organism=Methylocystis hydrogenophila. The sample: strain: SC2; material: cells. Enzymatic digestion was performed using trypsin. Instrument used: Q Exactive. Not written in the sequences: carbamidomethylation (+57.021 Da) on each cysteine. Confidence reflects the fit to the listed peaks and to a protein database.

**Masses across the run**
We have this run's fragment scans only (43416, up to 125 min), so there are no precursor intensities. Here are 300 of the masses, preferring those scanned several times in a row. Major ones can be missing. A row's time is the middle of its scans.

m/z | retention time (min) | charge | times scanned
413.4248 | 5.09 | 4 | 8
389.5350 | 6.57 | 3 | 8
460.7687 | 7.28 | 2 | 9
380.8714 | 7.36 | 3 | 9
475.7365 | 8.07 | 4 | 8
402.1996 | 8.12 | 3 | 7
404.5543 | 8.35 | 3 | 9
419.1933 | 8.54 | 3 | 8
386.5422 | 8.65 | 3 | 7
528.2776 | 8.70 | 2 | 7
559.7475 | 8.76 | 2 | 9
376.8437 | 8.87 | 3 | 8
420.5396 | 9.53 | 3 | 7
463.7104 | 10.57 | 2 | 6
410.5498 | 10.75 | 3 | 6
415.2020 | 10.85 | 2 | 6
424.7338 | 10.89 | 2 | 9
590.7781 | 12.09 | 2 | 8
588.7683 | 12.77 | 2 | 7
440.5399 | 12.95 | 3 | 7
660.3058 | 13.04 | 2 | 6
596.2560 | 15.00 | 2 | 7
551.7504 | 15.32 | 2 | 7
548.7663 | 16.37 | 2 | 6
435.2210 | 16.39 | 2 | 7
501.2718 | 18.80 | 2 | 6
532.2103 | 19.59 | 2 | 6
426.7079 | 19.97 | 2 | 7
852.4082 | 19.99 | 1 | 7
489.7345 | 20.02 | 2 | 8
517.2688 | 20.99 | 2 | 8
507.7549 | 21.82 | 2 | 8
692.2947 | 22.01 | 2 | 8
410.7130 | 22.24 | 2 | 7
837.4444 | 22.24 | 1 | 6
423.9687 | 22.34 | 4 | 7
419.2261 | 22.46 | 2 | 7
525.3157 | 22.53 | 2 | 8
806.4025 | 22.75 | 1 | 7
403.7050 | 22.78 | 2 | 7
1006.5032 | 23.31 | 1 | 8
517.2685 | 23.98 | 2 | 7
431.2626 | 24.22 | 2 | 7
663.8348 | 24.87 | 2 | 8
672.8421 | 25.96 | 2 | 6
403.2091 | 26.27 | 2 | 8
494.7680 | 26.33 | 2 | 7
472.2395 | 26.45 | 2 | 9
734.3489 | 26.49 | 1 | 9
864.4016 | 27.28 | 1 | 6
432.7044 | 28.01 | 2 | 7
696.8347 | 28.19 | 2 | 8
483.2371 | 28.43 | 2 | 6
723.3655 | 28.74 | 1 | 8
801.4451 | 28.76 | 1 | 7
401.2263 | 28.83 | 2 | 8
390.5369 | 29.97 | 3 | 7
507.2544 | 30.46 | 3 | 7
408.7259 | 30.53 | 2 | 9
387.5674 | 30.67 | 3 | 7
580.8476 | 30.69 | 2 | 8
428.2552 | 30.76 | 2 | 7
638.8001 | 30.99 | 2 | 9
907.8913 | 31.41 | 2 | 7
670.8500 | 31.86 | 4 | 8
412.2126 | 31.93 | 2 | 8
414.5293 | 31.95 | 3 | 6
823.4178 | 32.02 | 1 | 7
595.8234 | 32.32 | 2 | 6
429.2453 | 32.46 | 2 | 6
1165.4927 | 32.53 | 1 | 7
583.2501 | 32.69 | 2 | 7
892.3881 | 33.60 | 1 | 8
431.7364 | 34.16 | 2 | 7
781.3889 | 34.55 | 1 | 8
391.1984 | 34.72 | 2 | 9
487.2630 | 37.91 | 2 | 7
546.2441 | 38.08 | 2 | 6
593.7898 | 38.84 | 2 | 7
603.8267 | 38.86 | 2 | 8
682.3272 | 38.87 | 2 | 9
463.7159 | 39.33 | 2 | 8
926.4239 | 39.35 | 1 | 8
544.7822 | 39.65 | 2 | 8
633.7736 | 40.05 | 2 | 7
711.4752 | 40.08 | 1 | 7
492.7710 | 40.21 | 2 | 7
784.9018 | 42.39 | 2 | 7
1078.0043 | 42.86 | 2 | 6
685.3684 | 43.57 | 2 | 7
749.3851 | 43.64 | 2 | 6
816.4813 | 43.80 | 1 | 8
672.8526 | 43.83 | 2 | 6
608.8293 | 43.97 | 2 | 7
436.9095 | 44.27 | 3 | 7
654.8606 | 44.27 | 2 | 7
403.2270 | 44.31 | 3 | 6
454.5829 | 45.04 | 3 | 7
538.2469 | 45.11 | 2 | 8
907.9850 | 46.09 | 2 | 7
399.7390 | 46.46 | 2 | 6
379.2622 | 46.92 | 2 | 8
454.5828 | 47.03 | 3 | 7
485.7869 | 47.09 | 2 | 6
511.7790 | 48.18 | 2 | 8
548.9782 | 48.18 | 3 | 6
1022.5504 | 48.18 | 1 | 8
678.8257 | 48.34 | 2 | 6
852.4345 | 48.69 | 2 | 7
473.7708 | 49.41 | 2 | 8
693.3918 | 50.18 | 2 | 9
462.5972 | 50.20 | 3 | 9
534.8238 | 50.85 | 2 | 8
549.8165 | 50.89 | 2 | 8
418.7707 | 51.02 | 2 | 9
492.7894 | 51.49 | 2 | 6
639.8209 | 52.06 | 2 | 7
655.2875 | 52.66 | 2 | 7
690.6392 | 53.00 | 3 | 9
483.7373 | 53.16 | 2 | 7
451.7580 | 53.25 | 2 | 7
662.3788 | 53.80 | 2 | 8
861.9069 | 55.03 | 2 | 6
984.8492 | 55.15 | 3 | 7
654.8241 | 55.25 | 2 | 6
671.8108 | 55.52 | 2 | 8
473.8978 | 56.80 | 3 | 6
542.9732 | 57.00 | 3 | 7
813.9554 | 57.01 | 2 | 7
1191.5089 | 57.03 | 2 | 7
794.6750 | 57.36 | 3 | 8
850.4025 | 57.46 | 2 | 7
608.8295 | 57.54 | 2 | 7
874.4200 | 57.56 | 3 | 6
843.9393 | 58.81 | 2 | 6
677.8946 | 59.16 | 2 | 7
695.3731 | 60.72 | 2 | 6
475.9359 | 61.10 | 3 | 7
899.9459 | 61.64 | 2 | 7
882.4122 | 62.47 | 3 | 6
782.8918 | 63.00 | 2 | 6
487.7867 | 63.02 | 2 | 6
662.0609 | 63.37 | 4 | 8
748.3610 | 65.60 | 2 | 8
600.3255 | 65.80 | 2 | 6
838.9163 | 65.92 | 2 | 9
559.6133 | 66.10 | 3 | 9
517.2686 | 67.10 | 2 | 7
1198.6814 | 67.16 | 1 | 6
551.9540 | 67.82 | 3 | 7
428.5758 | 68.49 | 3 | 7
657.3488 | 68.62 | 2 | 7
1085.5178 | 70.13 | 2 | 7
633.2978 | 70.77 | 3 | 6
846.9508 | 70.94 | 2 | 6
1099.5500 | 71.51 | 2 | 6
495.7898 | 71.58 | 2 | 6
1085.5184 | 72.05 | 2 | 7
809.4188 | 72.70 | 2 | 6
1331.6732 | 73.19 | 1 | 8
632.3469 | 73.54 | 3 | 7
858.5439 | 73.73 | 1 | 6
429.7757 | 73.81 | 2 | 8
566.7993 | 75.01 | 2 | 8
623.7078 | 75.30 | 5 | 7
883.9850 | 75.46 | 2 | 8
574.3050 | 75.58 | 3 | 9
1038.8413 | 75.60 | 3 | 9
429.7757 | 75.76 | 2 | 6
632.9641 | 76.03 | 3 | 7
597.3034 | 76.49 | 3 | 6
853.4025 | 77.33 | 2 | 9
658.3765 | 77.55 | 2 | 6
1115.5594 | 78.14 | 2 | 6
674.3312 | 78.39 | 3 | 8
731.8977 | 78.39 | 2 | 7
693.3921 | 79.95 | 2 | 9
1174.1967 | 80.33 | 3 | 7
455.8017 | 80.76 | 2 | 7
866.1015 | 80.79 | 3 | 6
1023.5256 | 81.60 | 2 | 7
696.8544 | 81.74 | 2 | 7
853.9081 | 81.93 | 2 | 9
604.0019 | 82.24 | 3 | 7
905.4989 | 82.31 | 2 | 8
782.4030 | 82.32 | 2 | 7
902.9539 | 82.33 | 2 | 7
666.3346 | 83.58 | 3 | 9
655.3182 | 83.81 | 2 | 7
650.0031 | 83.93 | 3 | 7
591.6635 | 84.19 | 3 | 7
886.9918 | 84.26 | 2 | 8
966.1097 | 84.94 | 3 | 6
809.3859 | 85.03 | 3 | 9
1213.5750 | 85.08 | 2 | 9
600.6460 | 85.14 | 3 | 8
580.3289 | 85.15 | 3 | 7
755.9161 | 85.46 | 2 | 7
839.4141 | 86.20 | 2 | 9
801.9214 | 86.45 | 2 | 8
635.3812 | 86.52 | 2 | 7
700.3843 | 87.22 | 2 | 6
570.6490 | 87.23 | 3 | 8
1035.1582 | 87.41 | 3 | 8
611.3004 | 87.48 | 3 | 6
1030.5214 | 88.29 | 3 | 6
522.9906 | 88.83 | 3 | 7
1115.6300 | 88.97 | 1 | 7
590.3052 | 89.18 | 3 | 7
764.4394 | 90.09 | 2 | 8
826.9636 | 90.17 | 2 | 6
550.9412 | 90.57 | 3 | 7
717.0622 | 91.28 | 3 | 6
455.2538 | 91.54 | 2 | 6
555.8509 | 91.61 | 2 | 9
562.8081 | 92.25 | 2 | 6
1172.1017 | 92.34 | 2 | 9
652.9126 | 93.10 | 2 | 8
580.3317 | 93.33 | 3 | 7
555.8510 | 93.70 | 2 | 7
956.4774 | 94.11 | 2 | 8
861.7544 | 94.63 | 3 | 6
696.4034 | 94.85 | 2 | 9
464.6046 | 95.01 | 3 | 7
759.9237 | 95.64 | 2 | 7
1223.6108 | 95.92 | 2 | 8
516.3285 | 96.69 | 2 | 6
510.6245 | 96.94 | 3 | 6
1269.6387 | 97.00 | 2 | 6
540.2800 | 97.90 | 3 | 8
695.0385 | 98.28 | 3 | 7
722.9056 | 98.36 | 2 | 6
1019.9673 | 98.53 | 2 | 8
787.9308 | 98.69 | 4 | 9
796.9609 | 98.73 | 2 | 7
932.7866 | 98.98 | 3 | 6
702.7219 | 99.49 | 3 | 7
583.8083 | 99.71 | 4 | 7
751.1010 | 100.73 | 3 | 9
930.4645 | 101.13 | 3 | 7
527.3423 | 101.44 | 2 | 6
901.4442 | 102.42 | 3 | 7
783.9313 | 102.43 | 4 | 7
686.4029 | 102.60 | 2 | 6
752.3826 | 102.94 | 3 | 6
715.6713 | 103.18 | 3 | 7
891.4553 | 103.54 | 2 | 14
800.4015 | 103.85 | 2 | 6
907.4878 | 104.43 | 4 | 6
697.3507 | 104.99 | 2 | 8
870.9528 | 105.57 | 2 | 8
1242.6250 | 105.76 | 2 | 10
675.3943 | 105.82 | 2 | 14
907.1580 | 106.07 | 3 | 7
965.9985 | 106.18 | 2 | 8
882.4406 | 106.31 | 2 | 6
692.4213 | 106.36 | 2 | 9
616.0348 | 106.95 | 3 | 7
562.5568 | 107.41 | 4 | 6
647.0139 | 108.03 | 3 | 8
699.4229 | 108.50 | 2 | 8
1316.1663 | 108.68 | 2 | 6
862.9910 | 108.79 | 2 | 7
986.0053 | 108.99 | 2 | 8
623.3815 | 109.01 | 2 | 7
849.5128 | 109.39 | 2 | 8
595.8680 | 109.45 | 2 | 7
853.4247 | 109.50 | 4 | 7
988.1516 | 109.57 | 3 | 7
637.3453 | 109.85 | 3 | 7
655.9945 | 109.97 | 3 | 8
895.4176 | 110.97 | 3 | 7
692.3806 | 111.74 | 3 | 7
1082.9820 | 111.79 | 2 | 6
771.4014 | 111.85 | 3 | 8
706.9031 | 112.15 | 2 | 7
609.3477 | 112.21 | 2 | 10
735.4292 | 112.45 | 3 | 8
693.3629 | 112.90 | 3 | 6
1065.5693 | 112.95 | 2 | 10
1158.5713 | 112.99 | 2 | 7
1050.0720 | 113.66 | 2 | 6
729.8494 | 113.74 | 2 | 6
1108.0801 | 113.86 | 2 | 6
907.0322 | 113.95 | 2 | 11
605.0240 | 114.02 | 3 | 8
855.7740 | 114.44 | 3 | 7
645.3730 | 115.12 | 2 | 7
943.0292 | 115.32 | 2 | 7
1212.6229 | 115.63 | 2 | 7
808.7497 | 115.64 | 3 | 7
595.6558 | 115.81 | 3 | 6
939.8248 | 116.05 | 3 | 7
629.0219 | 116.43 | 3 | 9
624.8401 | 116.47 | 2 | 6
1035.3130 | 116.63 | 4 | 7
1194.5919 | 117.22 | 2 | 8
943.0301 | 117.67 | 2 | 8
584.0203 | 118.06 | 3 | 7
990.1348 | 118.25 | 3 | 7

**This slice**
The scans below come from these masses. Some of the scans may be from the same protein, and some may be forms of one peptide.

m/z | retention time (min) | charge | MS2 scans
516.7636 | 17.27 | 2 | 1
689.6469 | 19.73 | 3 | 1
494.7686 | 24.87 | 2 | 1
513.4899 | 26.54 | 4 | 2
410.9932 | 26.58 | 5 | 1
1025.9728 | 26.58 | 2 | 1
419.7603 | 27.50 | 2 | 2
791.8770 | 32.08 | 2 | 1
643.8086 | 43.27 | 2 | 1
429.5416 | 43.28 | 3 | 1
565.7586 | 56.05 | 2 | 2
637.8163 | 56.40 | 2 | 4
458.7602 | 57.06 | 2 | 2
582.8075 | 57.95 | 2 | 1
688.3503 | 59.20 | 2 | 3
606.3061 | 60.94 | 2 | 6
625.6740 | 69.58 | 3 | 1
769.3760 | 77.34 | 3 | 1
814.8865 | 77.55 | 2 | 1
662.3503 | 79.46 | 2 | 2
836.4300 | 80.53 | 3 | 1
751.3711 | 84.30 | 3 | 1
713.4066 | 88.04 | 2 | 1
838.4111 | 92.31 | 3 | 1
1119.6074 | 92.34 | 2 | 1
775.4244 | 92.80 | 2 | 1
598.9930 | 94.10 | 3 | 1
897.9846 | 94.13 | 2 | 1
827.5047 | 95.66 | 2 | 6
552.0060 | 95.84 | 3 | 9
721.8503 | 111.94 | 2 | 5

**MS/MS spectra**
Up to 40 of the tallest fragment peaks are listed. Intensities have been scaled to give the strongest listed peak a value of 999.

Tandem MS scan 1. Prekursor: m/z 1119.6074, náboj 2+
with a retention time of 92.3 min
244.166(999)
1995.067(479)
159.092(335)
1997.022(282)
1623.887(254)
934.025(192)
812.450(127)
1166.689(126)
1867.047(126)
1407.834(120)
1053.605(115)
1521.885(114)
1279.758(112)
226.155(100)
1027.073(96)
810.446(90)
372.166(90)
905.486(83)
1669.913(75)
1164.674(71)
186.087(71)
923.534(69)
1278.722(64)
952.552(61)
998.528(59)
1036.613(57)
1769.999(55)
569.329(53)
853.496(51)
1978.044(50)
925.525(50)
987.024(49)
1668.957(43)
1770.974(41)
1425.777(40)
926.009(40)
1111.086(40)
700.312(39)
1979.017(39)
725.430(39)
Suggested sequence: ANWPTFNGALLTVQRPLDPK - very strong
Source protein: Outer membrane beta-barrel protein (F7D13_14785, A0ABX6EMC8, Methylocystis rosea)
Fragment annotation:
244.17: y2
569.33: y5
725.43: y6
853.50: y7
952.55: y8
1053.61: y9
1166.69: y10
1407.83: y13
1521.89: y14
1668.96: y15
1770.00: y16
1867.05: y17
934.03: y17++
1027.07: y18++
186.09: b2
372.17: b3
226.16: y2-H2O
700.31: b6-NH3
1111.09: prec-NH3++
159.09: W immonium

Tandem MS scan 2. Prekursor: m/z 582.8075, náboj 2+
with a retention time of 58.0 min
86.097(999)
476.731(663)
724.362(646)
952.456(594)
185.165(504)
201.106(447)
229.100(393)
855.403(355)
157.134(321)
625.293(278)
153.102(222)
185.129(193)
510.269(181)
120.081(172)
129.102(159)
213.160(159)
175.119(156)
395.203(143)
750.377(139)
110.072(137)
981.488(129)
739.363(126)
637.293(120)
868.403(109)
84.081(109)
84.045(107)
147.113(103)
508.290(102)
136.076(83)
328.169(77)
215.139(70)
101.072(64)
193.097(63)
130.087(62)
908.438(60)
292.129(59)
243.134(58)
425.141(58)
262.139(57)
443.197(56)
Suggested sequence: IVPMVDYTAR - very strong
Source protein: Heat-inducible transcription repressor HrcA (hrcA, A0ABX6EKB0, Methylocystis rosea)
Fragment annotation:
175.12: y1
510.27: y4
625.29: y5
724.36: y6
855.40: y7
952.46: y8
476.73: y8++
213.16: b2
185.17: a2
201.11: internal-PM-CO
229.10: internal-PM
328.17: internal-VPM
443.20: internal-PMVD
86.10: L/I immonium
136.08: Y immonium

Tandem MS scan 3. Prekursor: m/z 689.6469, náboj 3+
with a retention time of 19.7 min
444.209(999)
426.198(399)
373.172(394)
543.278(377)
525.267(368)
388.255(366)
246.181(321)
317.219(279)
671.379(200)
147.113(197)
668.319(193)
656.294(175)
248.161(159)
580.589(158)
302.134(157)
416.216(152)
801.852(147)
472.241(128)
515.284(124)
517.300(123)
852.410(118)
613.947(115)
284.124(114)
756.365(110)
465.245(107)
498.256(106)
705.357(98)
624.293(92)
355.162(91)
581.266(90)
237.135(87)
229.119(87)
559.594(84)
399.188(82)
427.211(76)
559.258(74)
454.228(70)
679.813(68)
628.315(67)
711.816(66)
Suggested sequence: LDVHYQPGHNHTSM(+15.99)GETK - strong
Source protein: Nitrous-oxide reductase (nosZ, A0A9W6GZE9, Methylocystis echinoides)
Fragment annotation:
147.11: y1
248.16: y2
581.27: y5
656.29: y12++
801.85: y14++
580.59: y15+++
229.12: b2
465.25: b4
628.32: b5
756.37: b6
427.21: b7++
416.22: y4-H2O
624.29: y12-CH4SO++
711.82: y13-NH3++
668.32: prec-CH4SO+++

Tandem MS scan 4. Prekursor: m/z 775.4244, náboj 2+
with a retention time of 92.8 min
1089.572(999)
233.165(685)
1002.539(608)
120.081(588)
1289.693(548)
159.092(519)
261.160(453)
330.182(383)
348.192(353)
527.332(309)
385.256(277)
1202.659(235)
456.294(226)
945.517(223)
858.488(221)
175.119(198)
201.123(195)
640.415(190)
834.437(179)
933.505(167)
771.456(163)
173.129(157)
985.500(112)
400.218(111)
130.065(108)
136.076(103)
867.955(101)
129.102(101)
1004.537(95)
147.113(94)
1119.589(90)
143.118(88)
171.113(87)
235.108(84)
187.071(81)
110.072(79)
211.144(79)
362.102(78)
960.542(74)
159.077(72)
Suggested sequence: LFSLSGSSMIAAPLR - very strong
Source protein: Heat-inducible transcription repressor HrcA (hrcA, A0ABX6EKB0, Methylocystis rosea)
Fragment annotation:
175.12: y1
385.26: y3
456.29: y4
527.33: y5
640.42: y6
771.46: y7
858.49: y8
945.52: y9
1002.54: y10
1089.57: y11
1202.66: y12
1289.69: y13
261.16: b2
348.19: b3
330.18: b3-H2O
233.17: a2
173.13: internal-SL-CO
201.12: internal-SL
211.14: internal-PL
235.11: internal-FS
120.08: F immonium

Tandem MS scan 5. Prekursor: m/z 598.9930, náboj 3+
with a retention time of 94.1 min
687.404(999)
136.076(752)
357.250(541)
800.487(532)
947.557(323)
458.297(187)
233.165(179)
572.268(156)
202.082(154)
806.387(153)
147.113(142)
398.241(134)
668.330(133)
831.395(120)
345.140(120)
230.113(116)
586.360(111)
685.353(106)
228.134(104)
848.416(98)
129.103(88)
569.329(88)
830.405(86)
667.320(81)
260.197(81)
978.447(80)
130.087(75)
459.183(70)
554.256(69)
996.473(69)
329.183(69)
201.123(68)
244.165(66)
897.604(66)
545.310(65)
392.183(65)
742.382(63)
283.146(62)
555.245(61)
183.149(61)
Suggested sequence: LNTQDLYFITQTPLK - very strong
Source protein: Cell envelope biogenesis protein LolA (F7D13_03205, A0ABX6EI54, Methylocystis rosea)
Fragment annotation:
147.11: y1
260.20: y2
357.25: y3
458.30: y4
586.36: y5
687.40: y6
800.49: y7
947.56: y8
228.13: b2
329.18: b3
572.27: b5
685.35: b6
848.42: b7
129.10: y1-H2O
130.09: y1-NH3
569.33: y5-NH3
554.26: b5-H2O
555.25: b5-NH3
668.33: b6-NH3
830.41: b7-H2O
831.40: b7-NH3
230.11: internal-TQ
345.14: internal-TQD
392.18: internal-DLY
459.18: internal-NTQD
136.08: Y immonium

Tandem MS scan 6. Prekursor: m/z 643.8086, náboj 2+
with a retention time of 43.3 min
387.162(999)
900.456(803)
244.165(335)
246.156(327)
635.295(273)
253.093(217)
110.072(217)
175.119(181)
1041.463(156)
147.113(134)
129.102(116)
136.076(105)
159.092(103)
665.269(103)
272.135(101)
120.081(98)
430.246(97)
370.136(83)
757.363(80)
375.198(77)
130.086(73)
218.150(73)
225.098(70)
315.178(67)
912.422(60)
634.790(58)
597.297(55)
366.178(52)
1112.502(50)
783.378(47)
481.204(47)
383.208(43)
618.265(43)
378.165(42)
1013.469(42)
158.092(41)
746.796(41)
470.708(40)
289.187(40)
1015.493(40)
Suggested sequence: RDDPLWEEAR - very strong
Source protein: Nitrous-oxide reductase (nosZ, A0A9W6GZE9, Methylocystis echinoides)
Fragment annotation:
175.12: y1
246.16: y2
375.20: y3
900.46: y7
1015.49: y8
272.14: b2
387.16: b3
597.30: b5
783.38: b6
912.42: b7
1041.46: b8
1112.50: b9
158.09: y1-NH3
370.14: b3-NH3
1013.47: a8
635.30: prec-NH3++
159.09: W immonium

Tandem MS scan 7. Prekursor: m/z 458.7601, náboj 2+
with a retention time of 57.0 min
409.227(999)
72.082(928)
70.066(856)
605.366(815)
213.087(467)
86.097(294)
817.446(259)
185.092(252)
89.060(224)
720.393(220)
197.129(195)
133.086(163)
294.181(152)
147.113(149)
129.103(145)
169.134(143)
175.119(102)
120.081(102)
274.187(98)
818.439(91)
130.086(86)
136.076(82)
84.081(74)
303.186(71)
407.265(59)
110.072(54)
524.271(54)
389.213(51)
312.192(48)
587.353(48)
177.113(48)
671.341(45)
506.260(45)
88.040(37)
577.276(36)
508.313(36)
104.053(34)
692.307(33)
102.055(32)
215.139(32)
Suggested sequence: VPDPTLFK - very strong
Source protein: Cell envelope biogenesis protein LolA (F7D13_03205, A0ABX6EI54, Methylocystis rosea)
Fragment annotation:
147.11: y1
294.18: y2
407.27: y3
508.31: y4
605.37: y5
303.19: y5++
720.39: y6
817.45: y7
409.23: y7++
197.13: b2
129.10: y1-H2O
130.09: y1-NH3
587.35: y5-H2O
169.13: a2
185.09: internal-PD-CO
213.09: internal-PD
215.14: internal-TL
312.19: internal-PTL
524.27: internal-PDPTL
671.34: internal-PDPTLF
70.07: P immonium
72.08: V immonium
84.08: K-NH3 immonium
86.10: L/I immonium
88.04: D immonium
120.08: F immonium

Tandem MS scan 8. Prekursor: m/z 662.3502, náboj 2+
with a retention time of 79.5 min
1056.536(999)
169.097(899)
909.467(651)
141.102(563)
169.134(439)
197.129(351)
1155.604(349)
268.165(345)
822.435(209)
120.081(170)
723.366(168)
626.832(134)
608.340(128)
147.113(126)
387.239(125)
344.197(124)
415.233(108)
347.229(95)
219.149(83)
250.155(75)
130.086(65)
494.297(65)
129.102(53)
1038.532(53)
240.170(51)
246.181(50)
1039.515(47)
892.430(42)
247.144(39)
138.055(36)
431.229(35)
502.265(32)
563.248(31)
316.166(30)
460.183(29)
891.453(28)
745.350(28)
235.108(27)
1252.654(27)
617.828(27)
Suggested sequence: APVFSVDNFTVK - very strong
Source protein: Nitrous-oxide reductase (nosZ, A0A9W6GZE9, Methylocystis echinoides)
Fragment annotation:
147.11: y1
246.18: y2
347.23: y3
494.30: y4
608.34: y5
723.37: y6
822.44: y7
909.47: y8
1056.54: y9
1155.60: y10
1252.65: y11
626.83: y11++
169.10: b2
268.17: b3
415.23: b4
502.27: b5
129.10: y1-H2O
130.09: y1-NH3
891.45: y8-H2O
1038.53: y9-H2O
1039.52: y9-NH3
617.83: y11-H2O++
250.16: b3-H2O
141.10: a2
240.17: a3
387.24: a4
169.13: internal-PV-CO
197.13: internal-PV
219.15: internal-VF-CO
235.11: internal-FS
247.14: internal-VF
344.20: internal-PVF
431.23: internal-PVFS
120.08: F immonium

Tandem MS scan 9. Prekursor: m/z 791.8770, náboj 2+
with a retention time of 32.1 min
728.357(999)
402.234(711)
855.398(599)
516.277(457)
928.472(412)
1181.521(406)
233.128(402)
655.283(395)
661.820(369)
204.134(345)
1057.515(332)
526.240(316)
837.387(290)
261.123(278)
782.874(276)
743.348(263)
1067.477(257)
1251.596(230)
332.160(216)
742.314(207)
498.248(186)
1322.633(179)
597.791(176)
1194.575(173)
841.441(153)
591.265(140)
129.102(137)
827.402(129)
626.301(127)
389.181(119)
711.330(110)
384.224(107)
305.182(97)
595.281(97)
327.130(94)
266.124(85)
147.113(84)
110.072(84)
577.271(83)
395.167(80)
Suggested sequence: no confident match

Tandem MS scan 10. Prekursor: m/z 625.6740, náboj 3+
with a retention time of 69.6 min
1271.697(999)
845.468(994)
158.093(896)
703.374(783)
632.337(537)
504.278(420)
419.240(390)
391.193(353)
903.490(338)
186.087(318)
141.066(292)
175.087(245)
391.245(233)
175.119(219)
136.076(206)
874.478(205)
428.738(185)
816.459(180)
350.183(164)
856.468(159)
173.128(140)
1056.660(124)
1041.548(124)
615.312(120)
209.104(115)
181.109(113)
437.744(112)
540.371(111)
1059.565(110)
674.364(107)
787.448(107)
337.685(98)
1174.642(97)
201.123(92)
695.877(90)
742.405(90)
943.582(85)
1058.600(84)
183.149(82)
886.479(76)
Suggested sequence: NAPLAHPSALSLAQLSER - very strong
Source protein: Heat-inducible transcription repressor HrcA (hrcA, A0ABX6EKB0, Methylocystis rosea)
Fragment annotation:
175.12: y1
391.19: y3
504.28: y4
632.34: y5
703.37: y6
816.46: y7
903.49: y8
1174.64: y11
1271.70: y12
845.47: y16++
186.09: b2
1059.57: b11
615.31: y5-NH3
695.88: y13-H2O++
1041.55: b11-H2O
158.09: a2
173.13: internal-LS-CO
181.11: internal-AH-CO
201.12: internal-LS
209.10: internal-AH
419.24: internal-PLAH

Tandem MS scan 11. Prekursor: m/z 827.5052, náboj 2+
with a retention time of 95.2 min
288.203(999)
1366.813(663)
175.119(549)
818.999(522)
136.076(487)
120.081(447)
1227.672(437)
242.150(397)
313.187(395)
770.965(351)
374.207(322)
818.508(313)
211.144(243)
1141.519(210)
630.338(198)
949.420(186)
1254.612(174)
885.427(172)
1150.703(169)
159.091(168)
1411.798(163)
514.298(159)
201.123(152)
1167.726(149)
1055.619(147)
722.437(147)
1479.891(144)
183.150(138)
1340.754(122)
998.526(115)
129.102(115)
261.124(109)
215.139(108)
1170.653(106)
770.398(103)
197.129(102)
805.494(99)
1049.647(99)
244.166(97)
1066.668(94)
Suggested sequence: LPYITGLIIRPELR - very strong
Source protein: Outer membrane beta-barrel protein (F7D13_14785, A0ABX6EMC8, Methylocystis rosea)
Fragment annotation:
175.12: y1
288.20: y2
514.30: y4
1066.67: y9
1167.73: y10
722.44: y12++
770.97: y13++
211.14: b2
374.21: b3
1366.81: b12
1479.89: b13
1049.65: y9-NH3
1150.70: y10-NH3
183.15: a2
818.51: prec-H2O++
819.00: prec-NH3++
197.13: internal-IT-H2O
215.14: internal-IT
261.12: internal-PY
136.08: Y immonium

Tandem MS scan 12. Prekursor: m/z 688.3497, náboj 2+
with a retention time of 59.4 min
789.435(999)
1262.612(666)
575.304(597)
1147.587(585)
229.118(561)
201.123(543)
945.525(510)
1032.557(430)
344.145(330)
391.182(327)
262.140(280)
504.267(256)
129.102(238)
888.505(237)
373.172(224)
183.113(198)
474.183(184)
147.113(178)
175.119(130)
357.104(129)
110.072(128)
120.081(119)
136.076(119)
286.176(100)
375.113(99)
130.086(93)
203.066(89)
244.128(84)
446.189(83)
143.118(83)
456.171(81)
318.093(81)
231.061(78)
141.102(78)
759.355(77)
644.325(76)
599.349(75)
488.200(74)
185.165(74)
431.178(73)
Suggested sequence: IDDSGVTIAIEDK - very strong
Source protein: Cell envelope biogenesis protein LolA (F7D13_03205, A0ABX6EI54, Methylocystis rosea)
Fragment annotation:
147.11: y1
262.14: y2
391.18: y3
504.27: y4
575.30: y5
789.44: y7
888.51: y8
945.53: y9
1032.56: y10
1147.59: y11
1262.61: y12
229.12: b2
344.15: b3
431.18: b4
488.20: b5
129.10: y1-H2O
130.09: y1-NH3
244.13: y2-H2O
373.17: y3-H2O
201.12: a2
203.07: internal-DS
231.06: internal-DD
286.18: internal-TIA
318.09: internal-DDS
375.11: internal-DDSG

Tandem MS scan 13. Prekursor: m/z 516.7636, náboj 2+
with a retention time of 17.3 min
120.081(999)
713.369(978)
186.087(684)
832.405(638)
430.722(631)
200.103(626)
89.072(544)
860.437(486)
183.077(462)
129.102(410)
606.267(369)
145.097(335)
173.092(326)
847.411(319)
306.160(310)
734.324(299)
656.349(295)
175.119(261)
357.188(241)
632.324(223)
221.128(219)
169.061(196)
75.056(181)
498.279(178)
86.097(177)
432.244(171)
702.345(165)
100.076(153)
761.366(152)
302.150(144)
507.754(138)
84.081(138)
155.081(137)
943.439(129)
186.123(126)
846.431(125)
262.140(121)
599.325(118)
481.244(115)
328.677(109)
Suggested sequence: ATFGGTSHVR - very strong
Source protein: Cell envelope biogenesis protein LolA (F7D13_03205, A0ABX6EI54, Methylocystis rosea)
Fragment annotation:
175.12: y1
498.28: y4
599.33: y5
656.35: y6
328.68: y6++
713.37: y7
357.19: y7++
860.44: y8
430.72: y8++
481.24: y9++
173.09: b2
155.08: b2-H2O
302.15: b3-H2O
145.10: a2
507.75: prec-H2O++
120.08: F immonium
Likely interfering peptide: AQAEAEGLDK [z=2] - b2 200.10, y2 262.14, y4 432.24, y6 632.32, y7 761.37, y8 832.41

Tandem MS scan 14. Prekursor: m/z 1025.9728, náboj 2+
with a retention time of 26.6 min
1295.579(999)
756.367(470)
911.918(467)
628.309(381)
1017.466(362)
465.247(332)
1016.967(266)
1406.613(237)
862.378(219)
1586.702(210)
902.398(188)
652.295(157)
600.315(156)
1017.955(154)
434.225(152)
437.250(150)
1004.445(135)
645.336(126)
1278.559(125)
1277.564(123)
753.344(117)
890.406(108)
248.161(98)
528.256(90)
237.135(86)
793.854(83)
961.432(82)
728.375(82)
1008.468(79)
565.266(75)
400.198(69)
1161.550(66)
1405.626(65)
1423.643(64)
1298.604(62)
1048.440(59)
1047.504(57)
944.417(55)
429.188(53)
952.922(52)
Against scan 3, the neutral mass is about 15.99 Da lighter. The peaks in common include that scan's b4, b5, b6 and y2. Shifted by that mass, divided by the ion's charge: scan 3's y5 to 565.27, y14++ to 793.85.
Suggested sequence: LDVHYQPGHNHTSMGETK - very strong
Source protein: Nitrous-oxide reductase (nosZ, A0A9W6GZE9, Methylocystis echinoides)
Fragment annotation:
248.16: y2
434.23: y4
565.27: y5
652.30: y6
753.34: y7
890.41: y8
1004.45: y9
1295.58: y12
1423.64: y13
1586.70: y14
793.85: y14++
862.38: y15++
911.92: y16++
465.25: b4
628.31: b5
756.37: b6
1047.50: b9
1161.55: b10
1298.60: b11
902.40: b16++
952.92: b17++
1277.56: y12-H2O
1278.56: y12-NH3
1405.63: y13-H2O
1406.61: y13-NH3
944.42: b17-NH3++
437.25: a4
600.32: a5
728.38: a6
1016.97: prec-H2O++
1017.47: prec-NH3++
237.14: internal-VH
400.20: internal-VHY
429.19: internal-HYQ
528.26: internal-VHYQ

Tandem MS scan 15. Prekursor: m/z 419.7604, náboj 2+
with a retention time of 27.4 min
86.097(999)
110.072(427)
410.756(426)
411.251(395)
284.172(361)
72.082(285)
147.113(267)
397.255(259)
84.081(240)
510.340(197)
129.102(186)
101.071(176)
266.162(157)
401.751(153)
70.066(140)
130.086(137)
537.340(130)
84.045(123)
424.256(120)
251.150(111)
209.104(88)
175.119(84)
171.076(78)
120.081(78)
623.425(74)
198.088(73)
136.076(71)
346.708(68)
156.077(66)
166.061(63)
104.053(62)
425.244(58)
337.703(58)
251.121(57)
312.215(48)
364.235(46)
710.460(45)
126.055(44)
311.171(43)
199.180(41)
Suggested sequence: no confident match

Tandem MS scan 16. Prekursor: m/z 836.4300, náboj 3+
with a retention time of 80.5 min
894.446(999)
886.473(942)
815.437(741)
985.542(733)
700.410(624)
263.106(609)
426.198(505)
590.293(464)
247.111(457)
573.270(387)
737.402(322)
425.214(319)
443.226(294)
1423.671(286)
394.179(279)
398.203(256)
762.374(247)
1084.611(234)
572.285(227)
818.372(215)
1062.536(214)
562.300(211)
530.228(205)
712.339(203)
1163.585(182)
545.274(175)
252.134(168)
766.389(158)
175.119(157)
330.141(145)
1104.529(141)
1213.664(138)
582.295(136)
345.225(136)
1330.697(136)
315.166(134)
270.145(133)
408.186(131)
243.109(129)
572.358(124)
Suggested sequence: VRFEYAQPATMEVVADGAQVAVR - very strong
Source protein: Cell envelope biogenesis protein LolA (F7D13_03205, A0ABX6EI54, Methylocystis rosea)
Fragment annotation:
175.12: y1
345.23: y3
572.36: y5
700.41: y7
815.44: y8
886.47: y9
985.54: y10
1084.61: y11
1213.66: y12
766.39: b6
894.45: b7
1062.54: b9
1163.59: b10
582.30: b10++
1423.67: b12
712.34: b12++
252.13: internal-PAT-H2O
270.15: internal-PAT
398.20: internal-QPAT
530.23: internal-PATME

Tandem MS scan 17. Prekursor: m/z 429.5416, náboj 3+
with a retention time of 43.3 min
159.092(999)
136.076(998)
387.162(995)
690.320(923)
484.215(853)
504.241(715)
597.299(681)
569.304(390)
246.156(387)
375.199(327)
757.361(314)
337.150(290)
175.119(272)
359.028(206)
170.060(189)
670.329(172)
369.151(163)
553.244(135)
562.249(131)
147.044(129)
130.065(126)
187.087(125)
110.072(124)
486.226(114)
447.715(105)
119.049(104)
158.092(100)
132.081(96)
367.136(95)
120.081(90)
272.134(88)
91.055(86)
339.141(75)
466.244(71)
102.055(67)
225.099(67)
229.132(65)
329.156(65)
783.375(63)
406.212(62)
The same neutral mass as scan 6, in a different charge state and at about the same time. The peaks in common include scan 6's b2, b3, b5, b6, y1, y2 and y3.
Suggested sequence: RDDPLWEEAR - very strong
Source protein: Nitrous-oxide reductase (nosZ, A0A9W6GZE9, Methylocystis echinoides)
Fragment annotation:
175.12: y1
246.16: y2
375.20: y3
504.24: y4
690.32: y5
272.13: b2
387.16: b3
484.22: b4
597.30: b5
783.38: b6
158.09: y1-NH3
229.13: y2-NH3
486.23: y4-H2O
337.15: y5-NH3++
369.15: b3-H2O
569.30: a5
102.06: E immonium
159.09: W immonium

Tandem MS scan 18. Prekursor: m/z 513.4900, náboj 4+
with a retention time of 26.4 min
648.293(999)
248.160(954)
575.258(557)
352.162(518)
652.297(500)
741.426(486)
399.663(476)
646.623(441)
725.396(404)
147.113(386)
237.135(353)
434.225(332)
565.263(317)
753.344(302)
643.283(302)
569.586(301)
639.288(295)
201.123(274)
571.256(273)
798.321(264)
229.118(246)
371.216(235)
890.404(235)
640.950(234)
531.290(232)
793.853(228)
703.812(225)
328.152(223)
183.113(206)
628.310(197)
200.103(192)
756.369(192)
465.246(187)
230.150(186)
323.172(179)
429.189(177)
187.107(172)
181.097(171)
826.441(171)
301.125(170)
The same neutral mass as scan 14, in a different charge state and at about the same time. The peaks in common include that scan's b6, y2, y4, y5, y6, y7, y8 and y14++.
Suggested sequence: LDVHYQPGHNHTSMGETK - very strong
Source protein: Nitrous-oxide reductase (nosZ, A0A9W6GZE9, Methylocystis echinoides)
Fragment annotation:
147.11: y1
248.16: y2
434.23: y4
565.26: y5
652.30: y6
753.34: y7
890.40: y8
571.26: y10++
648.29: y12++
793.85: y14++
575.26: y15+++
646.62: y17+++
229.12: b2
465.25: b4
628.31: b5
756.37: b6
230.15: y2-H2O
639.29: y12-H2O++
703.81: y13-NH3++
201.12: a2
237.14: internal-VH
352.16: internal-DVH
429.19: internal-HYQ

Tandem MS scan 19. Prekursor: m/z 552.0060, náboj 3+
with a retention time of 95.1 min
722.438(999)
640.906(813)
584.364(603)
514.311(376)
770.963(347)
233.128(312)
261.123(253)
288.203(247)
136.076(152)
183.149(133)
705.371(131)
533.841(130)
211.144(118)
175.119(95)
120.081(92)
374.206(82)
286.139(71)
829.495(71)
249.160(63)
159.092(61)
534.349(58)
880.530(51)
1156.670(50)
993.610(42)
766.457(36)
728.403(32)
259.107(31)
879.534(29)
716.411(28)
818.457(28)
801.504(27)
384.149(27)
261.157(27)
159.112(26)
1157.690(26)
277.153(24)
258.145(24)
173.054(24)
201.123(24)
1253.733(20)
Same neutral mass as scan 11, in a different charge state and at about the same time. The peaks in common include scan 11's b2, b3, y1, y2, y12++ and y13++.
Suggested sequence: LPYITGLIIRPELR - very strong
Source protein: Outer membrane beta-barrel protein (F7D13_14785, A0ABX6EMC8, Methylocystis rosea)
Fragment annotation:
175.12: y1
288.20: y2
533.84: y9++
584.36: y10++
640.91: y11++
722.44: y12++
770.96: y13++
514.31: y13+++
211.14: b2
374.21: b3
766.46: y6-NH3
879.53: y7-NH3
183.15: a2
233.13: internal-PY-CO
249.16: internal-YI-CO
261.12: internal-PY
277.15: internal-YI
136.08: Y immonium

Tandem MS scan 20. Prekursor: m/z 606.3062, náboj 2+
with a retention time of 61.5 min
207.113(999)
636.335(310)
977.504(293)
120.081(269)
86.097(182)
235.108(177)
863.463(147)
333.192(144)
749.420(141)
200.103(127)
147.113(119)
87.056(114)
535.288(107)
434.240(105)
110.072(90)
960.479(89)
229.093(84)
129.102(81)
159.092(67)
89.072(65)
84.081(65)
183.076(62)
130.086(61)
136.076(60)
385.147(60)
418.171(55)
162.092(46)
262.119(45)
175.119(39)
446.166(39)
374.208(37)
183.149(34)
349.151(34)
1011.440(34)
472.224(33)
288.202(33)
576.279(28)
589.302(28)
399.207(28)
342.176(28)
Suggested sequence: SFNNLTTTWK - very strong
Source protein: Outer membrane beta-barrel protein (F7D13_14785, A0ABX6EMC8, Methylocystis rosea)
Fragment annotation:
147.11: y1
333.19: y2
434.24: y3
535.29: y4
636.34: y5
749.42: y6
863.46: y7
977.50: y8
235.11: b2
349.15: b3
576.28: b5
129.10: y1-H2O
130.09: y1-NH3
960.48: y8-NH3
446.17: b4-NH3
207.11: a2
229.09: internal-NN
262.12: internal-FN
342.18: internal-NNL
84.08: K-NH3 immonium
86.10: L/I immonium
87.06: N immonium
120.08: F immonium
159.09: W immonium

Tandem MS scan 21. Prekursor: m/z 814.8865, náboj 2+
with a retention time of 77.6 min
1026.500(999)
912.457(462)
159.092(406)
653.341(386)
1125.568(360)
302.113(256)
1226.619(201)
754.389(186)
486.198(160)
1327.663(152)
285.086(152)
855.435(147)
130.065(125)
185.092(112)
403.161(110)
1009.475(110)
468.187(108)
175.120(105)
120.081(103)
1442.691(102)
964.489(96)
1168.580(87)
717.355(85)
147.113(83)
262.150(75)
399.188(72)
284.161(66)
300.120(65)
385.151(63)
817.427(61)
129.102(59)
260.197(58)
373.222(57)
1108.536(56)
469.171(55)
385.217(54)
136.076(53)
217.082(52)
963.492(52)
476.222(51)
Suggested sequence: WDTTVNGTTPFFSR - very strong
Source protein: Outer membrane beta-barrel protein (F7D13_14785, A0ABX6EMC8, Methylocystis rosea)
Fragment annotation:
175.12: y1
262.15: y2
653.34: y5
754.39: y6
855.44: y7
912.46: y8
1026.50: y9
1125.57: y10
1226.62: y11
1327.66: y12
1442.69: y13
302.11: b2
403.16: b3
1009.48: y9-NH3
1108.54: y10-NH3
385.15: b3-H2O
486.20: b4-H2O
217.08: internal-DT
120.08: F immonium
159.09: W immonium

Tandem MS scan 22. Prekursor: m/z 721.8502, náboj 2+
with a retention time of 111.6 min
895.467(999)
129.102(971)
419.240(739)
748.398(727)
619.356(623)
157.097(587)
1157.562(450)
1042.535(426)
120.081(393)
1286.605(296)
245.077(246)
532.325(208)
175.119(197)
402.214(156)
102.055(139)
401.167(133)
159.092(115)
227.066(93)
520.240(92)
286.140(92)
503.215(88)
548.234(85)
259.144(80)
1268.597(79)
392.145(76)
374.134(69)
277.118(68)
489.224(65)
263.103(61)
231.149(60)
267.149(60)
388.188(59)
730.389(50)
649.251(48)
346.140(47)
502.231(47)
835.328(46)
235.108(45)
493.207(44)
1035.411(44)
Suggested sequence: no reliable match

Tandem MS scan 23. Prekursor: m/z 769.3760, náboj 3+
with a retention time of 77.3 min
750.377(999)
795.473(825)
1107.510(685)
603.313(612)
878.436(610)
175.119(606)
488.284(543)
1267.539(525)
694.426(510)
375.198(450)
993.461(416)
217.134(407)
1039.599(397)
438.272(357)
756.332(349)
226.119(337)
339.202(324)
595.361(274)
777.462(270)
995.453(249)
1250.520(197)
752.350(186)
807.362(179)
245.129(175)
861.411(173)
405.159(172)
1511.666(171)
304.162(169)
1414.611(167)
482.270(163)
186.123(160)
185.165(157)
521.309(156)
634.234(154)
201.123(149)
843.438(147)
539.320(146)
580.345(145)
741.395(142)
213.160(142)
Suggested sequence: AGKPQLVTPFCNDQFDIAER - very strong
Source protein: Glycosyltransferase family 1 protein (F7D13_12060, A0ABX6ELB5, Methylocystis rosea)
Fragment annotation:
175.12: y1
304.16: y2
375.20: y3
488.28: y4
603.31: y5
750.38: y6
878.44: y7
993.46: y8
1107.51: y9
1267.54: y10
1414.61: y11
1511.67: y12
756.33: y12++
482.27: b5
595.36: b6
694.43: b7
795.47: b8
1039.60: b10
861.41: y7-NH3
1250.52: y10-NH3
339.20: b7-NH3++
777.46: b8-H2O
185.17: internal-LV-CO
186.12: internal-GK
201.12: internal-VT
213.16: internal-LV
217.13: internal-PF-CO
226.12: internal-PQ
245.13: internal-PF
405.16: internal-PFC
438.27: internal-PQLV
539.32: internal-PQLVT
634.23: internal-PFCND

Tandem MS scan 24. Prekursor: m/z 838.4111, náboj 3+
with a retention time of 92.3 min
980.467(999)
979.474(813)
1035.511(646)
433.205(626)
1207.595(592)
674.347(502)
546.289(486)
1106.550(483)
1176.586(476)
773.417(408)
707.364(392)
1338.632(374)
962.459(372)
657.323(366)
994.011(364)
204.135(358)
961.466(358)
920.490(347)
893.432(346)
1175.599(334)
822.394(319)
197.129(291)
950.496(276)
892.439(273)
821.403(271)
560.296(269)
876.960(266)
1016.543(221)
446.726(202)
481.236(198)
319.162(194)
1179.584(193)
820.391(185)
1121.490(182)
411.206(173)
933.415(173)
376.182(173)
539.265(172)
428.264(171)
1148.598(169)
Suggested sequence: RANAFFNASPVMTADFVQIGGDGK - very strong
Source protein: Cell envelope biogenesis protein LolA (F7D13_03205, A0ABX6EI54, Methylocystis rosea)
Fragment annotation:
204.14: y2
319.16: y3
376.18: y4
433.21: y5
546.29: y6
674.35: y7
773.42: y8
920.49: y9
1035.51: y10
1106.55: y11
1207.60: y12
1338.63: y13
560.30: b5
707.36: b6
821.40: b7
411.21: b7++
892.44: b8
446.73: b8++
979.47: b9
1175.60: b11
657.32: y7-NH3
961.47: b9-H2O
962.46: b9-NH3
481.24: b9-H2O++
197.13: internal-PV

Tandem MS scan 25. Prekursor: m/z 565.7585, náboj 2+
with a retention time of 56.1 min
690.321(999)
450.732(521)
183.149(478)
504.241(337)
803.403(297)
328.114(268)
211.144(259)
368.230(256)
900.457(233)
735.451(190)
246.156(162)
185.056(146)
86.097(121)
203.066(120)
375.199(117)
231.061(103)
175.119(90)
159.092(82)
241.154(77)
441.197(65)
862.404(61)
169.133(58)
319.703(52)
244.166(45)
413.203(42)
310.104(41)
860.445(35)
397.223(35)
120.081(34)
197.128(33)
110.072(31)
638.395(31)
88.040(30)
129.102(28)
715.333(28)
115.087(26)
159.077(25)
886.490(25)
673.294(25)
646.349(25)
Against scan 6, the neutral mass is about 156.10 Da lighter. Shared peaks include scan 6's y1, y2, y3 and y7. Moved by the same mass: scan 6's b3 to 231.06 (b2 here), b5 to 441.20 (b4 here).
Suggested sequence: DDPLWEEAR - very strong
Source protein: Nitrous-oxide reductase (nosZ, A0A9W6GZE9, Methylocystis echinoides)
Fragment annotation:
175.12: y1
246.16: y2
375.20: y3
504.24: y4
690.32: y5
803.40: y6
900.46: y7
450.73: y7++
231.06: b2
328.11: b3
441.20: b4
673.29: y5-NH3
310.10: b3-H2O
88.04: a1
203.07: a2
413.20: a4
183.15: internal-PL-CO
211.14: internal-PL
397.22: internal-PLW
86.10: L/I immonium
159.09: W immonium

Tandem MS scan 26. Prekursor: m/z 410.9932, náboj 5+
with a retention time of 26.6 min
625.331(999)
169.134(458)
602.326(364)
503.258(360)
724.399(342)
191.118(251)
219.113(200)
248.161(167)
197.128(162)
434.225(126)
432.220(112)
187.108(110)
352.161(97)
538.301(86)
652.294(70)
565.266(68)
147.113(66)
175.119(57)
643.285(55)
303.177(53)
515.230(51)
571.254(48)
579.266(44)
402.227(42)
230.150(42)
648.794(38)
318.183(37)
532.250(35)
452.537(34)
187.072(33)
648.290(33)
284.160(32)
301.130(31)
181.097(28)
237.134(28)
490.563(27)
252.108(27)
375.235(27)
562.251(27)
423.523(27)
Same neutral mass as scan 18, at another charge and at about the same time. Shared peaks include scan 18's y1, y2, y4, y5, y6, y10++ and y12++.
Suggested sequence: LDVHYQPGHNHTSMGETK - strong
Source protein: Nitrous-oxide reductase (nosZ, A0A9W6GZE9, Methylocystis echinoides)
Fragment annotation:
147.11: y1
248.16: y2
434.23: y4
565.27: y5
652.29: y6
571.25: y10++
648.29: y12++
230.15: y2-H2O
562.25: y10-H2O++
648.79: y12++ M+1

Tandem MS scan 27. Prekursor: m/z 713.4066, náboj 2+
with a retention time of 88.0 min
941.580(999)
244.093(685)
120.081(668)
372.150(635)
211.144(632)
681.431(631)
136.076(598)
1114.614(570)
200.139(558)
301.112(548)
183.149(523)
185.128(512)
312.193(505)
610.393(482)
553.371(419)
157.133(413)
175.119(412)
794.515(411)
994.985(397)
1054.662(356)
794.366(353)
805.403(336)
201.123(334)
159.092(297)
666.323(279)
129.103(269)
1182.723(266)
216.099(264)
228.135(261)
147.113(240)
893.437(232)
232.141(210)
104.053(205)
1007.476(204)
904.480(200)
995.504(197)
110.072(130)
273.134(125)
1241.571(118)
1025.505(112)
Suggested sequence: NEGAIFLAGPPLVK - very strong
Source protein: Methylcrotonoyl-CoA carboxylase (F7D13_12815, A0ABX6EJB0, Methylocystis rosea)
Fragment annotation:
147.11: y1
553.37: y5
610.39: y6
681.43: y7
794.52: y8
941.58: y9
1054.66: y10
1182.72: y12
244.09: b2
301.11: b3
372.15: b4
129.10: y1-H2O
216.10: a2
157.13: internal-AI-CO
183.15: internal-PL-CO
185.13: internal-AI
211.14: internal-PL
120.08: F immonium

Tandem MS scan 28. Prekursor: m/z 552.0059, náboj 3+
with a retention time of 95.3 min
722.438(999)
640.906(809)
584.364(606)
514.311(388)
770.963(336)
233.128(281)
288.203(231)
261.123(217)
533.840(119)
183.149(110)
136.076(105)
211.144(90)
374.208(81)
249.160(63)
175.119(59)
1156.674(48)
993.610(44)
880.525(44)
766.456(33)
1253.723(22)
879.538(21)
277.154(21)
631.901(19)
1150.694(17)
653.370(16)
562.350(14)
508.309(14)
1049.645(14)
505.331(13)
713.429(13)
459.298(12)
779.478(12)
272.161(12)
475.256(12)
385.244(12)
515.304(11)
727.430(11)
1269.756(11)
The same neutral mass as scan 11, at another charge and at about the same time. Shared peaks include that scan's b2, b3, y1, y2, y12++ and y13++.
Suggested sequence: LPYITGLIIRPELR - very strong
Source protein: Outer membrane beta-barrel protein (F7D13_14785, A0ABX6EMC8, Methylocystis rosea)
Fragment annotation:
175.12: y1
288.20: y2
505.33: y8++
533.84: y9++
584.36: y10++
640.91: y11++
722.44: y12++
770.96: y13++
514.31: y13+++
211.14: b2
374.21: b3
653.37: y5-NH3
766.46: y6-NH3
879.54: y7-NH3
1049.65: y9-NH3
1150.69: y10-NH3
631.90: y11-H2O++
713.43: y12-H2O++
562.35: b10-NH3++
183.15: a2
233.13: internal-PY-CO
249.16: internal-YI-CO
261.12: internal-PY
272.16: internal-ITG
277.15: internal-YI
385.24: internal-ITGL
475.26: internal-PYIT
136.08: Y immonium

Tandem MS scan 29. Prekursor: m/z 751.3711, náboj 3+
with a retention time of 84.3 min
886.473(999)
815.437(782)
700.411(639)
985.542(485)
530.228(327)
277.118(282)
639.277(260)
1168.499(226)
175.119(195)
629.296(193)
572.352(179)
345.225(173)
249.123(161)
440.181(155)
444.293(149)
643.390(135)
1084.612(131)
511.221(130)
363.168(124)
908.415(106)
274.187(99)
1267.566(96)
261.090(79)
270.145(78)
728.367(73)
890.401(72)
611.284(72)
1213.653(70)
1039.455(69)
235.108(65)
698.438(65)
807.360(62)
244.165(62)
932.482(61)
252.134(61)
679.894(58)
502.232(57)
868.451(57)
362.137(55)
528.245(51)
Relative to scan 16, this peptide measures about 255.18 Da lighter. The peaks in common include scan 16's y3, y5, y7, y8, y9, y10, y11 and y12. Moved by the same mass: scan 16's b6 to 511.22 (b4 here), b7 to 639.28 (b5 here), b9 to 807.36 (b7 here), b10 to 908.42 (b8 here), b12 to 1168.50 (b10 here).
Suggested sequence: FEYAQPATMEVVADGAQVAVR - very strong
Source protein: Cell envelope biogenesis protein LolA (F7D13_03205, A0ABX6EI54, Methylocystis rosea)
Fragment annotation:
175.12: y1
274.19: y2
345.23: y3
444.29: y4
572.35: y5
643.39: y6
700.41: y7
815.44: y8
886.47: y9
985.54: y10
1084.61: y11
1213.65: y12
277.12: b2
440.18: b3
511.22: b4
639.28: b5
807.36: b7
908.42: b8
1039.46: b9
1168.50: b10
1267.57: b11
890.40: b8-H2O
249.12: a2
611.28: a5
235.11: internal-YA
252.13: internal-PAT-H2O
261.09: internal-ME
270.15: internal-PAT
362.14: internal-TME
363.17: internal-YAQ
530.23: internal-PATME
629.30: internal-PATMEV

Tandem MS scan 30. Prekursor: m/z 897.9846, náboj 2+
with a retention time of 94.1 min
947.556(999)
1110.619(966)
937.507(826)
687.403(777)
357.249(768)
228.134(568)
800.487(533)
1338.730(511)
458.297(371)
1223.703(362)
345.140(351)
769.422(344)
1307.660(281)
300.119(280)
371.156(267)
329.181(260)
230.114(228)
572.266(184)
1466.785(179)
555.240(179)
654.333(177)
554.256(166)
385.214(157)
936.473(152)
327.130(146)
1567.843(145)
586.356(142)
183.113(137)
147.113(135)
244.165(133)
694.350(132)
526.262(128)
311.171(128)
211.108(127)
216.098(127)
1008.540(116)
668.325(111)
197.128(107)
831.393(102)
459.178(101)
Same neutral mass as scan 5, in a different charge state and at about the same time. The peaks in common include that scan's b5, y1, y3, y4, y5, y6, y7 and y8.
Suggested sequence: LNTQDLYFITQTPLK - very strong
Source protein: Cell envelope biogenesis protein LolA (F7D13_03205, A0ABX6EI54, Methylocystis rosea)
Fragment annotation:
147.11: y1
357.25: y3
458.30: y4
586.36: y5
687.40: y6
800.49: y7
947.56: y8
1110.62: y9
1223.70: y10
1338.73: y11
1466.79: y12
1567.84: y13
228.13: b2
329.18: b3
572.27: b5
211.11: b2-NH3
311.17: b3-H2O
554.26: b5-H2O
555.24: b5-NH3
668.33: b6-NH3
831.39: b7-NH3
216.10: internal-NT
230.11: internal-TQ
327.13: internal-TQD-H2O
345.14: internal-TQD

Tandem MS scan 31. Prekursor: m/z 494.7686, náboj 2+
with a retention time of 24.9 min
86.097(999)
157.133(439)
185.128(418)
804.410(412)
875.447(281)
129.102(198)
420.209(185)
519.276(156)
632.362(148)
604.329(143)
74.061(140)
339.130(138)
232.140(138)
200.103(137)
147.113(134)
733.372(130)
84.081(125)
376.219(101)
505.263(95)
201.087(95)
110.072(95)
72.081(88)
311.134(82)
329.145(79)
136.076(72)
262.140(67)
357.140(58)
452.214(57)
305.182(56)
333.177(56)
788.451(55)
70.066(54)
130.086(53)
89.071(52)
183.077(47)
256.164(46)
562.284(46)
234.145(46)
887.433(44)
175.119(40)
Suggested sequence: IAAEVEAASK - very strong
Source protein: Heat-inducible transcription repressor HrcA (hrcA, A0ABX6EKB0, Methylocystis rosea)
Fragment annotation:
147.11: y1
234.15: y2
305.18: y3
376.22: y4
505.26: y5
604.33: y6
733.37: y7
804.41: y8
875.45: y9
185.13: b2
256.16: b3
129.10: y1-H2O
130.09: y1-NH3
157.13: a2
183.08: internal-AE-H2O
201.09: internal-AE
72.08: V immonium
84.08: K-NH3 immonium
86.10: L/I immonium

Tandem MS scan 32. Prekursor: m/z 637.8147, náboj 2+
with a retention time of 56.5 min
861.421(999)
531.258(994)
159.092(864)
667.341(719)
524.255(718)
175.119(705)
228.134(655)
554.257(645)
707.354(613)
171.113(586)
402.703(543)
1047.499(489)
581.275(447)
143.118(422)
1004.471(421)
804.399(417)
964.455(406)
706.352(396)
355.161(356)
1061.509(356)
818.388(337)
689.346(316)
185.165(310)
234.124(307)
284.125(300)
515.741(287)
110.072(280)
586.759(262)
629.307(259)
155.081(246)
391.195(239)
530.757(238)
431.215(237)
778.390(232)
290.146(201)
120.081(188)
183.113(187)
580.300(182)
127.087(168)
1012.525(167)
Suggested sequence: LNWGHLYTDR - very strong
Source protein: Outer membrane beta-barrel protein (F7D13_14785, A0ABX6EMC8, Methylocystis rosea)
Fragment annotation:
175.12: y1
290.15: y2
391.20: y3
554.26: y4
667.34: y5
804.40: y6
402.70: y6++
861.42: y7
431.22: y7++
1047.50: y8
524.26: y8++
581.28: y9++
228.13: b2
515.74: y8-NH3++
629.31: prec-NH3++
110.07: H immonium
159.09: W immonium

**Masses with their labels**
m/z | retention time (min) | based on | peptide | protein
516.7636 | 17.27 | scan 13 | ATFGGTSHVR | Cell envelope biogenesis protein LolA (A0ABX6EI54)
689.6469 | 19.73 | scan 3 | LDVHYQPGHNHTSM(+15.99)GETK | nosZ
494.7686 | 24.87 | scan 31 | IAAEVEAASK | hrcA
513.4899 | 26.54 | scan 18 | LDVHYQPGHNHTSMGETK | nosZ
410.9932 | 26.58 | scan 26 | LDVHYQPGHNHTSMGETK | nosZ
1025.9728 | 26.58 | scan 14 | LDVHYQPGHNHTSMGETK | nosZ
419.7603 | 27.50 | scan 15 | unknown | -
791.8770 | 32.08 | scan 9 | unknown | -
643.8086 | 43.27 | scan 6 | RDDPLWEEAR | nosZ
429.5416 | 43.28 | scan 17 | RDDPLWEEAR | nosZ
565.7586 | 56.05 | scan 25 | DDPLWEEAR | nosZ
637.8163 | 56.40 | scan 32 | LNWGHLYTDR | Outer membrane beta-barrel protein (A0ABX6EMC8)
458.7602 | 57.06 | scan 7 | VPDPTLFK | Cell envelope biogenesis protein LolA (A0ABX6EI54)
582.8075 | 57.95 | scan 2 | IVPMVDYTAR | hrcA
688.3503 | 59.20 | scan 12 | IDDSGVTIAIEDK | Cell envelope biogenesis protein LolA (A0ABX6EI54)
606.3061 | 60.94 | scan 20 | SFNNLTTTWK | Outer membrane beta-barrel protein (A0ABX6EMC8)
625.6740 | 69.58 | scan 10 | NAPLAHPSALSLAQLSER | hrcA
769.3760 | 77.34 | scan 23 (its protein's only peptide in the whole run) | AGKPQLVTPFCNDQFDIAER | Glycosyltransferase family 1 protein (A0ABX6ELB5) (rests on one peptide)
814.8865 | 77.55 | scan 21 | WDTTVNGTTPFFSR | Outer membrane beta-barrel protein (A0ABX6EMC8)
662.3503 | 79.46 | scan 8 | APVFSVDNFTVK | nosZ
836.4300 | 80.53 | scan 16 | VRFEYAQPATMEVVADGAQVAVR | Cell envelope biogenesis protein LolA (A0ABX6EI54)
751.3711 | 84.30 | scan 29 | FEYAQPATMEVVADGAQVAVR | Cell envelope biogenesis protein LolA (A0ABX6EI54)
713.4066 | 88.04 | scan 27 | NEGAIFLAGPPLVK | Methylcrotonoyl-CoA carboxylase (A0ABX6EJB0)
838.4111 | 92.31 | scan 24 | RANAFFNASPVMTADFVQIGGDGK | Cell envelope biogenesis protein LolA (A0ABX6EI54)
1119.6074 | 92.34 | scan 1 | ANWPTFNGALLTVQRPLDPK | Outer membrane beta-barrel protein (A0ABX6EMC8)
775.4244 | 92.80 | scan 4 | LFSLSGSSMIAAPLR | hrcA
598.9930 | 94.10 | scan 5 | LNTQDLYFITQTPLK | Cell envelope biogenesis protein LolA (A0ABX6EI54)
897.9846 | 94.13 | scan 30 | LNTQDLYFITQTPLK | Cell envelope biogenesis protein LolA (A0ABX6EI54)
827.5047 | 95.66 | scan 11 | LPYITGLIIRPELR | Outer membrane beta-barrel protein (A0ABX6EMC8)
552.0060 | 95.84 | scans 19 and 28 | LPYITGLIIRPELR | Outer membrane beta-barrel protein (A0ABX6EMC8)
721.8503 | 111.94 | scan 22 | unknown | -

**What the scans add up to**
- Scans 1, 11, 19, 20, 21, 28 and 32: 5 peptides of Outer membrane beta-barrel protein (F7D13_14785, A0ABX6EMC8, Methylocystis rosea). These scans cover residues 64-93, 310-319 and 470-497 of its 518 residues.
- Scans 2, 4, 10 and 31: 4 peptides of Heat-inducible transcription repressor HrcA (hrcA, A0ABX6EKB0, Methylocystis rosea). These scans cover residues 4-21, 108-117, 307-321 and 344-353 of its 361 residues.
- Scans 3, 6, 8, 14, 17, 18, 25 and 26: 4 peptides of Nitrous-oxide reductase (nosZ, A0A9W6GZE9, Methylocystis echinoides). These scans cover residues 429-446, 516-525 and 556-567 of its 642 residues.
- Scans 5, 7, 12, 13, 16, 24, 29 and 30: 7 peptides of Cell envelope biogenesis protein LolA (F7D13_03205, A0ABX6EI54, Methylocystis rosea). These scans cover residues 135-158, 172-194, 198-212, 232-254 and 289-296 of its 299 residues.